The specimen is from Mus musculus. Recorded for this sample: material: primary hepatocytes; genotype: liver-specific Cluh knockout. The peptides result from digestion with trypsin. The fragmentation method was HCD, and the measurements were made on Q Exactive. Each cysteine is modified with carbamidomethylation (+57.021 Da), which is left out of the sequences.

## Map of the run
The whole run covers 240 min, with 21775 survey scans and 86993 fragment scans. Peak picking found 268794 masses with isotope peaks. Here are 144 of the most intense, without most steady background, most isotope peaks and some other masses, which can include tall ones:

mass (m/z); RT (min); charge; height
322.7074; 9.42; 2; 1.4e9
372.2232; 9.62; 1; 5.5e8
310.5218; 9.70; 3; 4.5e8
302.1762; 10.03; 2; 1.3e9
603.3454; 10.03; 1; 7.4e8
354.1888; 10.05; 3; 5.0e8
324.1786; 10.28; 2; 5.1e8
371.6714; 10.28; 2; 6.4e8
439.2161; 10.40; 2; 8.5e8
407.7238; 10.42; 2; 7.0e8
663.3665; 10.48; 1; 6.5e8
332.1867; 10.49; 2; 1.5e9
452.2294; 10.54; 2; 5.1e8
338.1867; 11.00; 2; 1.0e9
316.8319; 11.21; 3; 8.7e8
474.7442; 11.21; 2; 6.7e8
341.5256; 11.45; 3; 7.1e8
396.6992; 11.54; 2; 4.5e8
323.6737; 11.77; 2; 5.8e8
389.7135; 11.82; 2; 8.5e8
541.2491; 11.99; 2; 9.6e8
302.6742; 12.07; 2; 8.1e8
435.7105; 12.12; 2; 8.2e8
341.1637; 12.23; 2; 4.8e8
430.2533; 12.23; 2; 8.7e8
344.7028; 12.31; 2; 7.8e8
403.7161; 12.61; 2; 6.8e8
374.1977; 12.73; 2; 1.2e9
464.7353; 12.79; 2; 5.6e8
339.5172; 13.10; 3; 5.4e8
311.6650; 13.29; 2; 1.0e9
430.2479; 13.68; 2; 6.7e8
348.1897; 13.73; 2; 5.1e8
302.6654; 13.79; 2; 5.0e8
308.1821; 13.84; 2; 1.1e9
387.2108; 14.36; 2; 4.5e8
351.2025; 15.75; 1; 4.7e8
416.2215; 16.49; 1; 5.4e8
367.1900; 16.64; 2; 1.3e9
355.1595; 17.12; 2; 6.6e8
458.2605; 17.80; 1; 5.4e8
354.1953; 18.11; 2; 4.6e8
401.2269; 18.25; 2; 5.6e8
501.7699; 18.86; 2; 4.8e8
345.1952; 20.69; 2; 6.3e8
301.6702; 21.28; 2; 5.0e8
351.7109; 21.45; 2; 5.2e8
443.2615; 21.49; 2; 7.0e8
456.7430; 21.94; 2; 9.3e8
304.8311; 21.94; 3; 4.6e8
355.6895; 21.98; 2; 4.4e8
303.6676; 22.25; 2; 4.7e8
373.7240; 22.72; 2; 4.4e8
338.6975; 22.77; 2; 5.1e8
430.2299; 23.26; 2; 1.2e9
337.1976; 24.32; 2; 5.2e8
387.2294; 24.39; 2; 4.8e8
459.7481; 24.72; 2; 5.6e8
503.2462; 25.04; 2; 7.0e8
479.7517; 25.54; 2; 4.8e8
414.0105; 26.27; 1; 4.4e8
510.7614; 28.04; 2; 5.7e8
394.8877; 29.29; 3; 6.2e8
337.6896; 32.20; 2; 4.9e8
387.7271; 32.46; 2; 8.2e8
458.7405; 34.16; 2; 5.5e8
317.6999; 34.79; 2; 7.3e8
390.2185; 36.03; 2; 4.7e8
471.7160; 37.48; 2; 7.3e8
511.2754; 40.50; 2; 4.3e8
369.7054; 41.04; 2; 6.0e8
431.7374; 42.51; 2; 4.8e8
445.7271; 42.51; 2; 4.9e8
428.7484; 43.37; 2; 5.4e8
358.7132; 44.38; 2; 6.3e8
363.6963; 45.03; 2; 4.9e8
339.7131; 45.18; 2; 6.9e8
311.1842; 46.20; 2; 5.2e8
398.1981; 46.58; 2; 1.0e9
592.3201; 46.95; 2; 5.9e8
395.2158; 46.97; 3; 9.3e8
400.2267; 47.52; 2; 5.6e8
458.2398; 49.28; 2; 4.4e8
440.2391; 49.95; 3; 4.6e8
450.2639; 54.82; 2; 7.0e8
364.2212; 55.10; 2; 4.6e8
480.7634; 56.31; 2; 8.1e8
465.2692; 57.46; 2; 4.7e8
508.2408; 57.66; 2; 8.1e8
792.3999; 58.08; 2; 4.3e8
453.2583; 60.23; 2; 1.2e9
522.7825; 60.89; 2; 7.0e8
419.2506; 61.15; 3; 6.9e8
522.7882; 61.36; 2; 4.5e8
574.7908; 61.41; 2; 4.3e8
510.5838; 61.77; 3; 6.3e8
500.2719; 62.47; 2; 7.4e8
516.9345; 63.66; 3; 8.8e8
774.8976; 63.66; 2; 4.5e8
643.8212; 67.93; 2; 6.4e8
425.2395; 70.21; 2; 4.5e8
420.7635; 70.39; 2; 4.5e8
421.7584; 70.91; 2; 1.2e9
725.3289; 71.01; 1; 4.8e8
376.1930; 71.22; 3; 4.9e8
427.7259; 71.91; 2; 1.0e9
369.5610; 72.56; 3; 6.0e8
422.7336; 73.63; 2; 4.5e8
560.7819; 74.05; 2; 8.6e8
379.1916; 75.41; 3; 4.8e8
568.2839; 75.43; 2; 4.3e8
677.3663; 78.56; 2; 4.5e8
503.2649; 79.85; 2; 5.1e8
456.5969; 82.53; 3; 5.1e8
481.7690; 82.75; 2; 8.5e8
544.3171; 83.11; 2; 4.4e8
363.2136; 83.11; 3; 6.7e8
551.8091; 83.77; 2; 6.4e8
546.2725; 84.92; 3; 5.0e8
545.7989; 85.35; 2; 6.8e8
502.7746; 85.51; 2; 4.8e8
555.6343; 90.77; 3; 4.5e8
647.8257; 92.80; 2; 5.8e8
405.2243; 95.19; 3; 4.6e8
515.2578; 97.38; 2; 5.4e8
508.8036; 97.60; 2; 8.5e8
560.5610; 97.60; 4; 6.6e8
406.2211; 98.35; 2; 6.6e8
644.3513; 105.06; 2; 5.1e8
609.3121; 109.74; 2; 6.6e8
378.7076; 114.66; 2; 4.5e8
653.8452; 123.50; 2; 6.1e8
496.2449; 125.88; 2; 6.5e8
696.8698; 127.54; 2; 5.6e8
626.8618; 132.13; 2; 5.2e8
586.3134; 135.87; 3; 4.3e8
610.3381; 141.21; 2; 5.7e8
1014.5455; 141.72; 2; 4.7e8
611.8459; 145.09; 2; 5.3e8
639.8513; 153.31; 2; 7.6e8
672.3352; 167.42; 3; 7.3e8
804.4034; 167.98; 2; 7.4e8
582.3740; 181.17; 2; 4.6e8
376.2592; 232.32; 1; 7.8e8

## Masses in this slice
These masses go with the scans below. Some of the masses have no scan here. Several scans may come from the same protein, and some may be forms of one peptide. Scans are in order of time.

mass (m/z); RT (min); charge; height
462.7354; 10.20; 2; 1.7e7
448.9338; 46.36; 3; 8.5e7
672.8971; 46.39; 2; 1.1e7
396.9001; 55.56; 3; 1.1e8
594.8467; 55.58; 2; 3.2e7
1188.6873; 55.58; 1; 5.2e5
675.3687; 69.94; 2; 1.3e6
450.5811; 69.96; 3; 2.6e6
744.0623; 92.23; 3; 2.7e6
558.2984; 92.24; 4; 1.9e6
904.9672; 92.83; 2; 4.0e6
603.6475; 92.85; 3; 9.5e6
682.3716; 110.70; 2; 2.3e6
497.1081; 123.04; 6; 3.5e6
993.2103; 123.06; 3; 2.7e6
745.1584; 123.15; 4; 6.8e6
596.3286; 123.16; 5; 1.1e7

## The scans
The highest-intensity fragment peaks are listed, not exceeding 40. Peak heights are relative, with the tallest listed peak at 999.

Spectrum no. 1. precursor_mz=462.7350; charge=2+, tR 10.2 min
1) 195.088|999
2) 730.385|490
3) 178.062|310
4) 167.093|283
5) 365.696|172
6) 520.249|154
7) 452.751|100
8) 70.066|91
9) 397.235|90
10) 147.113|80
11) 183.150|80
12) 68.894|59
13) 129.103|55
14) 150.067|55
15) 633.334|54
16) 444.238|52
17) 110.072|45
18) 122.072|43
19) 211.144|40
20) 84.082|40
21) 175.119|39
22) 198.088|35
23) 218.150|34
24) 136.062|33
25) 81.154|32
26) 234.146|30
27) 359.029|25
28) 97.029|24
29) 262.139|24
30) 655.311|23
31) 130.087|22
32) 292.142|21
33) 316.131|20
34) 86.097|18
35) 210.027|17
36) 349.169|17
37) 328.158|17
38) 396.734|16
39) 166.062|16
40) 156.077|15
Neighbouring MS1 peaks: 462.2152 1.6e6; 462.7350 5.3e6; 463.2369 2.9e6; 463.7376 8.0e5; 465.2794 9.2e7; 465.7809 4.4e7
Peaks accounted for: 175.119 y1 +R; 520.249 y6; 633.334 y7 +L; 730.385 y8 +P; 365.696 y8++; 195.088 b2 +GH; 292.142 b3 +P; 444.238 b5-H2O; 167.093 a2; 183.150 int PL-CO; 211.144 int PL; 70.066 imm P; 86.097 imm L/I; 110.072 imm H
Peptide call: GHPLGGSGSR (0.60); or none of these (0.40)
From: 3-ketoacyl-CoA thiolase, mitochondrial (Acaa2, Q8BWT1), if the peptide is right

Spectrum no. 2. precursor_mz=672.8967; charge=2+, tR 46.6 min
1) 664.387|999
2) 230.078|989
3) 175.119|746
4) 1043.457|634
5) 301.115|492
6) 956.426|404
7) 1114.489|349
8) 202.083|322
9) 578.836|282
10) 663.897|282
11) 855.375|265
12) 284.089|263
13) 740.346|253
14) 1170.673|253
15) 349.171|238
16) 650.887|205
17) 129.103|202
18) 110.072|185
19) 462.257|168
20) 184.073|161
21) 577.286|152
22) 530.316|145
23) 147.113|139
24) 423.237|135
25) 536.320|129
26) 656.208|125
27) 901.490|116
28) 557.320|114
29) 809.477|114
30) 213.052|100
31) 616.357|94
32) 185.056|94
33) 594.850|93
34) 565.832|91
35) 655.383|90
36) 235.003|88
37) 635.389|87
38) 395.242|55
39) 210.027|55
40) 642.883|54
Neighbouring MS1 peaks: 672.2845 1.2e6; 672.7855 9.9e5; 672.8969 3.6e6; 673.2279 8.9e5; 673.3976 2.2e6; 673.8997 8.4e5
Peaks accounted for: 175.119 y1 +R; 809.477 y6; 530.316 y8++ +HL; 565.832 y9++ +A; 616.357 y10++ +T; 423.237 b4; 536.320 b5 +L; 635.389 b6 +V; 901.490 b8 +HE; 1170.673 b10 +LR; 557.320 y9-NH3++; 395.242 a4; 663.897 prec-H2O++; 664.387 prec-NH3++; 110.072 imm H
Peptide call: ITAHLVHELRR (0.99)
From: 3-ketoacyl-CoA thiolase, mitochondrial (Acaa2, Q8BWT1)

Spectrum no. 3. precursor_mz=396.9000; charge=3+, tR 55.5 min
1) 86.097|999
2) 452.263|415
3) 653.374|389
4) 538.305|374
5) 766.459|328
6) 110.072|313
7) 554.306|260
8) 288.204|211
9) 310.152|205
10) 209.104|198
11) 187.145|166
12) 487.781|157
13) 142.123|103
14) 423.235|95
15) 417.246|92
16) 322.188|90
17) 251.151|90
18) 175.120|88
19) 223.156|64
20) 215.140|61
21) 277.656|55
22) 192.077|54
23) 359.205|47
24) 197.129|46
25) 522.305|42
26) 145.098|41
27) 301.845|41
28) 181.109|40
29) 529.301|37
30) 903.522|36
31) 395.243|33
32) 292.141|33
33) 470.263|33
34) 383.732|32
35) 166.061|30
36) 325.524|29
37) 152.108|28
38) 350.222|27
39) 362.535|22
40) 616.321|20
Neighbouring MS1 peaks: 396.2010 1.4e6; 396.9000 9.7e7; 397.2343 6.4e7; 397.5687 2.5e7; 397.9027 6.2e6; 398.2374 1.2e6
Against scan 2, the neutral mass is about 156.10 Da lighter. Recurring here: that scan's b4 and y1. Shifted by that mass, divided by the ion's charge: scan 2's y6 to 653.374 (y5 here), y8++ to 452.263 (y7++ here), y9++ to 487.781 (y8++ here), y10++ to 538.305 (y9++ here).
Peaks accounted for: 175.120 y1 +R; 288.204 y2 +L; 417.246 y3 +E; 554.306 y4 +H; 277.656 y4++; 653.374 y5 +V; 766.459 y6 +L; 383.732 y6++; 903.522 y7 +H; 452.263 y7++; 301.845 y7+++; 487.781 y8++ +A; 325.524 y8+++; 538.305 y9++ +T; 359.205 y9+++; 215.140 b2 +IT; 423.235 b4 +AH; 529.301 y9-H2O++; 197.129 b2-H2O; 187.145 a2; 395.243 a4; 181.109 int AH-CO; 209.104 int AH; 223.156 int HL-CO; 251.151 int HL; 292.141 int TAH-H2O; 310.152 int TAH; 322.188 int AHL; 350.222 int HLV; 86.097 imm L/I; 110.072 imm H
Peptide call: ITAHLVHELR (0.99)
From: 3-ketoacyl-CoA thiolase, mitochondrial (Acaa2, Q8BWT1)

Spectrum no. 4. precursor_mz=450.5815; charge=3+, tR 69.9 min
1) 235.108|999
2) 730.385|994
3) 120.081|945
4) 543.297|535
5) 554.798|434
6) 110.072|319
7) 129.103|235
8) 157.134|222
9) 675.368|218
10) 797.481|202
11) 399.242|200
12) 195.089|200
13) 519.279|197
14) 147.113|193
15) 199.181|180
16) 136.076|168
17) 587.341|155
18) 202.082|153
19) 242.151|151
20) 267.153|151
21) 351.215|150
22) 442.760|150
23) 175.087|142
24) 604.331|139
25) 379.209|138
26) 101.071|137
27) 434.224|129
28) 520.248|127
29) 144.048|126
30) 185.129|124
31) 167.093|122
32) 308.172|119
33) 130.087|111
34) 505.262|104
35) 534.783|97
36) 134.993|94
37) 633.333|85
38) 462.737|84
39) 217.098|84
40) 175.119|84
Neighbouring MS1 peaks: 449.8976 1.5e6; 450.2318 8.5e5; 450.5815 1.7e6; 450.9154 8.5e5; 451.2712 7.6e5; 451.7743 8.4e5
Peaks accounted for: 175.119 y1 +R; 520.248 y6; 633.333 y7 +L; 730.385 y8 +P; 434.224 y9++ +H; 462.737 y10++ +G; 519.279 y11++ +L; 554.798 y12++ +A; 242.151 b3 +GAI; 101.071 a2; 675.368 prec++; 202.082 int GGS; 308.172 int LGH; 379.209 int ALGH; 110.072 imm H
Peptide call: GAIALGHPLGGSGSR (0.99)
From: 3-ketoacyl-CoA thiolase, mitochondrial (Acaa2, Q8BWT1)

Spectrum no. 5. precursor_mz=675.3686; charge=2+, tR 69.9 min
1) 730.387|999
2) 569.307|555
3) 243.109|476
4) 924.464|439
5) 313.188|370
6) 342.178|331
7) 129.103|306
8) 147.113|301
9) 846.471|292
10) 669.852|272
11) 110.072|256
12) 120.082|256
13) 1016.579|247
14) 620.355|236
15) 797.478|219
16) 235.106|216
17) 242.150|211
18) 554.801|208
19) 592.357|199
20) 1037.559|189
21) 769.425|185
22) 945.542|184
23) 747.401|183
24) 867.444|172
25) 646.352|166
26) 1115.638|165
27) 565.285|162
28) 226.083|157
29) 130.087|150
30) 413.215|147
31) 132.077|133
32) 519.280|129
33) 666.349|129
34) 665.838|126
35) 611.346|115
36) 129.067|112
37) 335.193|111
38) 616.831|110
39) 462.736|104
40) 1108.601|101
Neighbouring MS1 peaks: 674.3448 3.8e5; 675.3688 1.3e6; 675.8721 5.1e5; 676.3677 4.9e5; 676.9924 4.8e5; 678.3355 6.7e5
Same neutral mass as scan 4, in a different charge state and at about the same time. Shared peaks include that scan's b3, y8, y10++, y11++ and y12++.
Peaks accounted for: 730.387 y8; 867.444 y9 +H; 924.464 y10 +G; 462.736 y10++; 1037.559 y11 +L; 519.280 y11++; 1108.601 y12 +A; 554.801 y12++; 611.346 y13++ +I; 129.067 b2 +GA; 242.150 b3 +I; 313.188 b4 +A; 620.355 b7 +LGH; 592.357 a7; 110.072 imm H
Peptide call: GAIALGHPLGGSGSR (0.90)
From: 3-ketoacyl-CoA thiolase, mitochondrial (Acaa2, Q8BWT1)

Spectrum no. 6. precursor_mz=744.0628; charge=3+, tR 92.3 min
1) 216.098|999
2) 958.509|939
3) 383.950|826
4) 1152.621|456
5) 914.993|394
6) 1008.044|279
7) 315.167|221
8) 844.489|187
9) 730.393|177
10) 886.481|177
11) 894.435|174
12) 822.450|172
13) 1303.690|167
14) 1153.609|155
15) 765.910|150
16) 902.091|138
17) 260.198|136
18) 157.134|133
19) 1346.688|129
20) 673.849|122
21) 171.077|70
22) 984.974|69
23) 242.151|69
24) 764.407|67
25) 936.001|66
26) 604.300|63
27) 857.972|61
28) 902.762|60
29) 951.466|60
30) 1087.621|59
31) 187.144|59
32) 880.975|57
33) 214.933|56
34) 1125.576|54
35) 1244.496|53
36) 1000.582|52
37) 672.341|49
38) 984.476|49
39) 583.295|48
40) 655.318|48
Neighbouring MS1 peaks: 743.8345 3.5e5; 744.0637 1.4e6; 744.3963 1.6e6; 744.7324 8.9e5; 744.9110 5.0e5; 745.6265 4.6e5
Peaks accounted for: 1152.621 y12; 1346.688 y14 +GH; 673.849 y14++; 730.393 y15++ +L; 765.910 y16++ +A; 822.450 y17++ +I; 857.972 y18++ +A; 886.481 y19++ +G; 914.993 y20++ +G; 958.509 y21++ +S; 1008.044 y22++ +V; 216.098 b2 +TN; 315.167 b3 +V; 242.151 int GAI
Peptide call: TNVSGGAIALGHPLGGSGSRITAH (0.90)
From: 3-ketoacyl-CoA thiolase, mitochondrial (Acaa2, Q8BWT1)

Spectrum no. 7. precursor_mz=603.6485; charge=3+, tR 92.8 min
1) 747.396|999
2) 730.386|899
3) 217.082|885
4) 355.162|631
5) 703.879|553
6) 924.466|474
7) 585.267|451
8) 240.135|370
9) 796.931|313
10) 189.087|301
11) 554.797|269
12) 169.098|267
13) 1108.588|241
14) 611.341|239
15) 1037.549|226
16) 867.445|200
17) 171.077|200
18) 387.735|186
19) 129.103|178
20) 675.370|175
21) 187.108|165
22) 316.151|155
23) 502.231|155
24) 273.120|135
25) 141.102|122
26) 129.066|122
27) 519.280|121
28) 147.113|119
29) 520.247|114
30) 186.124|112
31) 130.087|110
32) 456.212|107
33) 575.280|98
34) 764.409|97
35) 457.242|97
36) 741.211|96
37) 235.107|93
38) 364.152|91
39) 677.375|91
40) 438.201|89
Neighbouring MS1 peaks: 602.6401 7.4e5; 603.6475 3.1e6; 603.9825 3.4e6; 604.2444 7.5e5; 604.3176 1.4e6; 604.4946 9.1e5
Compared with scan 4, the neutral mass is about 459.20 Da heavier. The peaks in common include scan 4's y6, y8, y11++ and y12++.
Peaks accounted for: 520.247 y6; 730.386 y8 +PL; 867.445 y9 +H; 924.466 y10 +G; 1037.549 y11 +L; 519.280 y11++; 1108.588 y12 +A; 554.797 y12++; 611.341 y13++ +I; 675.370 y15++ +GA; 703.879 y16++ +G; 747.396 y17++ +S; 796.931 y18++ +V; 217.082 b2 +TN[Deamidated]; 316.151 b3 +V; 189.087 a2; 129.066 int GA; 169.098 int VS-H2O; 187.108 int VS; 273.120 int SGGA
Peptide call: TN[Deamidated]VSGGAIALGHPLGGSGSR (0.95)
From: 3-ketoacyl-CoA thiolase, mitochondrial (Acaa2, Q8BWT1)

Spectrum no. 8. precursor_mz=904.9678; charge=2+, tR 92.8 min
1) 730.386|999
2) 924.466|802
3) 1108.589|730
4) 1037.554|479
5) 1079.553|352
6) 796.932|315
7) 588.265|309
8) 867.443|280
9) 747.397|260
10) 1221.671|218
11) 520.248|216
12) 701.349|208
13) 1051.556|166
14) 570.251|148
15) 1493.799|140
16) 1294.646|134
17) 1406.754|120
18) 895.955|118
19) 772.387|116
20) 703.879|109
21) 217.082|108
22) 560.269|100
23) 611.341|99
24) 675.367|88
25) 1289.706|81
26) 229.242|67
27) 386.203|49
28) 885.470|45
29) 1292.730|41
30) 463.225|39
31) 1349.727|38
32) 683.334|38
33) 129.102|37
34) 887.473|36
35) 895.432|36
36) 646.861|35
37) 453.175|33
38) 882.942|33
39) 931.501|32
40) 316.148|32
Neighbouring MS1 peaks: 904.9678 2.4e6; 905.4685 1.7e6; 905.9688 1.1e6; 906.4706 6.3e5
Same neutral mass as scan 7, in a different charge state and at about the same time. Recurring here: that scan's y10, y11, y12, y13++, y15++, y16++, y17++ and y18++.
Peaks accounted for: 463.225 y5; 520.248 y6 +G; 730.386 y8 +PL; 867.443 y9 +H; 924.466 y10 +G; 1037.554 y11 +L; 1108.589 y12 +A; 1221.671 y13 +I; 611.341 y13++; 646.861 y14++ +A; 1349.727 y15 +G; 675.367 y15++; 1406.754 y16 +G; 703.879 y16++; 1493.799 y17 +S; 747.397 y17++; 796.932 y18++ +V; 217.082 b2 +TN[Deamidated]; 316.148 b3 +V; 588.265 b7; 701.349 b8 +I; 772.387 b9 +A; 885.470 b10 +L; 1079.553 b12 +GH; 570.251 b7-H2O; 683.334 b8-H2O; 560.269 a7; 1051.556 a12; 895.955 prec-H2O++
Peptide call: TN[Deamidated]VSGGAIALGHPLGGSGSR (0.98)
From: 3-ketoacyl-CoA thiolase, mitochondrial (Acaa2, Q8BWT1)

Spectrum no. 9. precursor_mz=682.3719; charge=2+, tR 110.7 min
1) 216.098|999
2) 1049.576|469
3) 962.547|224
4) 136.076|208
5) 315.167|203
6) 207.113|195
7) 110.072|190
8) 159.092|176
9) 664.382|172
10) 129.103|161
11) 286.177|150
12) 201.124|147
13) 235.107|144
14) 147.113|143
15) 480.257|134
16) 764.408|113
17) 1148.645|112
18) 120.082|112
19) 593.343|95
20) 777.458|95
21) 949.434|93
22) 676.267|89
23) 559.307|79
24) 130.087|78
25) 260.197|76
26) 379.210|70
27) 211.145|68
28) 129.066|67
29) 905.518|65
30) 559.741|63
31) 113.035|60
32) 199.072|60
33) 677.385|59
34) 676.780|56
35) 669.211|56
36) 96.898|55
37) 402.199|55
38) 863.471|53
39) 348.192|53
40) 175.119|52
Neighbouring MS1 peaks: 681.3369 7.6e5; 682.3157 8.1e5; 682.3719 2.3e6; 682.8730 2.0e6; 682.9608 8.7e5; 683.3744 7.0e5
Against scan 6, the neutral mass is about 866.44 Da lighter. Recurring here: scan 6's b2 and b3. Moved by the same mass: scan 6's y12 to 286.177 (y3 here), y14 to 480.257 (y5 here).
Peaks accounted for: 286.177 y3 +PLG; 480.257 y5 +GH; 593.343 y6 +L; 664.382 y7 +A; 777.458 y8 +I; 905.518 y10 +GA; 962.547 y11 +G; 1049.576 y12 +S; 1148.645 y13 +V; 216.098 b2 +TN; 315.167 b3 +V; 402.199 b4 +S; 199.072 b2-NH3; 129.066 int GA; 211.145 int PL; 379.210 int ALGH; 110.072 imm H
Peptide call: TNVSGGAIALGHPLG (0.99)
From: 3-ketoacyl-CoA thiolase, mitochondrial (Acaa2, Q8BWT1)

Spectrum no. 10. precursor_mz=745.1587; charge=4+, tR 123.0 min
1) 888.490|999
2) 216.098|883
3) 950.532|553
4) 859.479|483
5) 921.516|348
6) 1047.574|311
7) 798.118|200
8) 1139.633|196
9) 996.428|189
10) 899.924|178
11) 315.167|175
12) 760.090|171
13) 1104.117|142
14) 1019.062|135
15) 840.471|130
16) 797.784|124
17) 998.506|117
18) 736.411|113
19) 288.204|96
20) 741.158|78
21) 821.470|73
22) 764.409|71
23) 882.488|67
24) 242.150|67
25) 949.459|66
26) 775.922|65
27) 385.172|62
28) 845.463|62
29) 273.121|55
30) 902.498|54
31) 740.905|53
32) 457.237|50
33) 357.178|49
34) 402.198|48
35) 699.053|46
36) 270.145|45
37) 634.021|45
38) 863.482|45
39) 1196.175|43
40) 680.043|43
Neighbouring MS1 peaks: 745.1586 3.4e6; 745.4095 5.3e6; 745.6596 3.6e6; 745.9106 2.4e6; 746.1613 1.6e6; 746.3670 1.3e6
Compared with scan 6, the neutral mass is about 747.44 Da heavier. Recurring here: scan 6's b2 and b3. Moved by the same mass, divided by the ion's charge: that scan's y14++ to 1047.574 (y20++ here), y15++ to 1104.117 (y21++ here), y16++ to 1139.633 (y22++ here), y17++ to 1196.175 (y23++ here).
Peaks accounted for: 288.204 y2 +LR; 845.463 y16++; 950.532 y18++ +PL; 634.021 y18+++; 1019.062 y19++ +H; 1047.574 y20++ +G; 1104.117 y21++ +L; 736.411 y21+++; 1139.633 y22++ +A; 760.090 y22+++; 1196.175 y23++ +I; 797.784 y23+++; 821.470 y24+++ +A; 840.471 y25+++ +G; 859.479 y26+++ +G; 888.490 y27+++ +S; 921.516 y28+++ +V; 216.098 b2 +TN; 315.167 b3 +V; 402.198 b4 +S; 385.172 b4-NH3; 740.905 prec-NH3++++; 242.150 int GAI; 273.121 int SGGA; 741.158 prec-NH3++++ M+1; 798.118 y23+++ M+1
Peptide call: TNVSGGAIALGHPLGGSGSRITAHLVHELR (0.90)
From: 3-ketoacyl-CoA thiolase, mitochondrial (Acaa2, Q8BWT1)

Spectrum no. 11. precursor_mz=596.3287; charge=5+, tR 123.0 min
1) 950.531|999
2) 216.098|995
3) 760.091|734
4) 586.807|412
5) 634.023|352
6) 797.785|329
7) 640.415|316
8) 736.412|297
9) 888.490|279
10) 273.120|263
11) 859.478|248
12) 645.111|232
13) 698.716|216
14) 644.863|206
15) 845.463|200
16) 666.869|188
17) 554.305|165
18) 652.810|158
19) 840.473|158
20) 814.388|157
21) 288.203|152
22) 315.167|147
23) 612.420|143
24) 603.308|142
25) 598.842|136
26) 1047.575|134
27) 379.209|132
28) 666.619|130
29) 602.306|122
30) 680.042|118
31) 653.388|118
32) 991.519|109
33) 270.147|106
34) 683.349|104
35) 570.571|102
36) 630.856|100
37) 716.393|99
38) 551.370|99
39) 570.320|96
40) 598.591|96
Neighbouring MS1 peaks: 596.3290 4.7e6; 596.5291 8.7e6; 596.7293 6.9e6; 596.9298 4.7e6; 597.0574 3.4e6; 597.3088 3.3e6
The same neutral mass as scan 10, at another charge and at about the same time. The peaks in common include that scan's y18+++, y20++, y21+++, y22+++, y23+++, y25+++, y26+++ and y27+++.
Peaks accounted for: 288.203 y2 +LR; 554.305 y4 +HE; 845.463 y16++; 950.531 y18++ +PL; 634.023 y18+++; 1047.575 y20++ +GH; 698.716 y20+++; 736.412 y21+++ +L; 760.091 y22+++ +A; 797.785 y23+++ +I; 840.473 y25+++ +GA; 859.478 y26+++ +G; 888.490 y27+++ +S; 216.098 b2 +TN; 315.167 b3 +V; 273.120 int SGGA; 379.209 int ALGH
Peptide call: TNVSGGAIALGHPLGGSGSRITAHLVHELR (0.90)
From: 3-ketoacyl-CoA thiolase, mitochondrial (Acaa2, Q8BWT1)

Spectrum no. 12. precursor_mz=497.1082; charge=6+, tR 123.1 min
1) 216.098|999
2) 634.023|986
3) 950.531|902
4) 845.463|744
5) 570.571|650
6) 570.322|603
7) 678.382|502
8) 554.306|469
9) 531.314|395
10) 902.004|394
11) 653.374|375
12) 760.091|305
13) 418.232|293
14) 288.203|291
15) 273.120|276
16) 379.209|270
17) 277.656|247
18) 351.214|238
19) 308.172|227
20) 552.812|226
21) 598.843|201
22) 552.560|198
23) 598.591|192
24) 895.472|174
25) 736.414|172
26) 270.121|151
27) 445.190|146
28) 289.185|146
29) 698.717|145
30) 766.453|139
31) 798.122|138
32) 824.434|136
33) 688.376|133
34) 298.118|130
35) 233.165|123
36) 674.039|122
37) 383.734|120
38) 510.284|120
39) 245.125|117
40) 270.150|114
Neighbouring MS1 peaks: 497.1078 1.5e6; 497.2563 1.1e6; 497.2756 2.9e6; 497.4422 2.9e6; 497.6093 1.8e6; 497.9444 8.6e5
Same neutral mass as scan 10, at another charge and at about the same time. Recurring here: that scan's b2, y2, y16++, y18++, y18+++, y21+++ and y22+++.
Peaks accounted for: 288.203 y2 +LR; 554.306 y4 +HE; 277.656 y4++; 653.374 y5 +V; 766.453 y6 +L; 383.734 y6++; 845.463 y16++; 902.004 y17++ +L; 950.531 y18++ +P; 634.023 y18+++; 698.717 y20+++ +GH; 736.414 y21+++ +L; 760.091 y22+++ +A; 216.098 b2 +TN; 895.472 b20++; 273.120 int SGGA; 308.172 int LGH; 379.209 int ALGH
Peptide call: TNVSGGAIALGHPLGGSGSRITAHLVHELR (0.90)
From: 3-ketoacyl-CoA thiolase, mitochondrial (Acaa2, Q8BWT1)
Probably co-isolated: EWFLEAAK, 2+, precursor 497.26. Ions: 289.185 y3; 418.232 y4; 531.314 y5; 678.382 y6

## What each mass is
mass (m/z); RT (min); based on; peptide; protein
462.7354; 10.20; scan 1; GHPLGGSGSR (uncertain); Acaa2, if the peptide is right
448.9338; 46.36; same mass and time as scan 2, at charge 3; ITAHLVHELRR; Acaa2
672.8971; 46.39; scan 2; ITAHLVHELRR; Acaa2
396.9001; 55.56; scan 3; ITAHLVHELR; Acaa2
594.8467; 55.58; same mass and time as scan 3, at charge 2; ITAHLVHELR; Acaa2
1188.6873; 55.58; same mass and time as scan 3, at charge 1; ITAHLVHELR; Acaa2
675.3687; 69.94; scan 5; GAIALGHPLGGSGSR; Acaa2
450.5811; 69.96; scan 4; GAIALGHPLGGSGSR; Acaa2
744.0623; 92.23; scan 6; TNVSGGAIALGHPLGGSGSRITAH; Acaa2
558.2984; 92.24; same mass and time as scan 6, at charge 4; TNVSGGAIALGHPLGGSGSRITAH; Acaa2
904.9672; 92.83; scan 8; TN[Deamidated]VSGGAIALGHPLGGSGSR; Acaa2
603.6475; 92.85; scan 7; TN[Deamidated]VSGGAIALGHPLGGSGSR; Acaa2
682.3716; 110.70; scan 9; TNVSGGAIALGHPLG; Acaa2
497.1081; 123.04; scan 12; TNVSGGAIALGHPLGGSGSRITAHLVHELR; Acaa2
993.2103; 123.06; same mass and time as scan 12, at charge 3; TNVSGGAIALGHPLGGSGSRITAHLVHELR; Acaa2
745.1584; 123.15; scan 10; TNVSGGAIALGHPLGGSGSRITAHLVHELR; Acaa2
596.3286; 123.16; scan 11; TNVSGGAIALGHPLGGSGSRITAHLVHELR; Acaa2

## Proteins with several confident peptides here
- Scans 2, 3, 4, 5, 6, 7, 8, 9, 10, 11 and 12: 7 peptides of 3-ketoacyl-CoA thiolase, mitochondrial (Acaa2, Q8BWT1). These scans cover residues 341-371 of its 397 residues. Scan 1 may belong here too.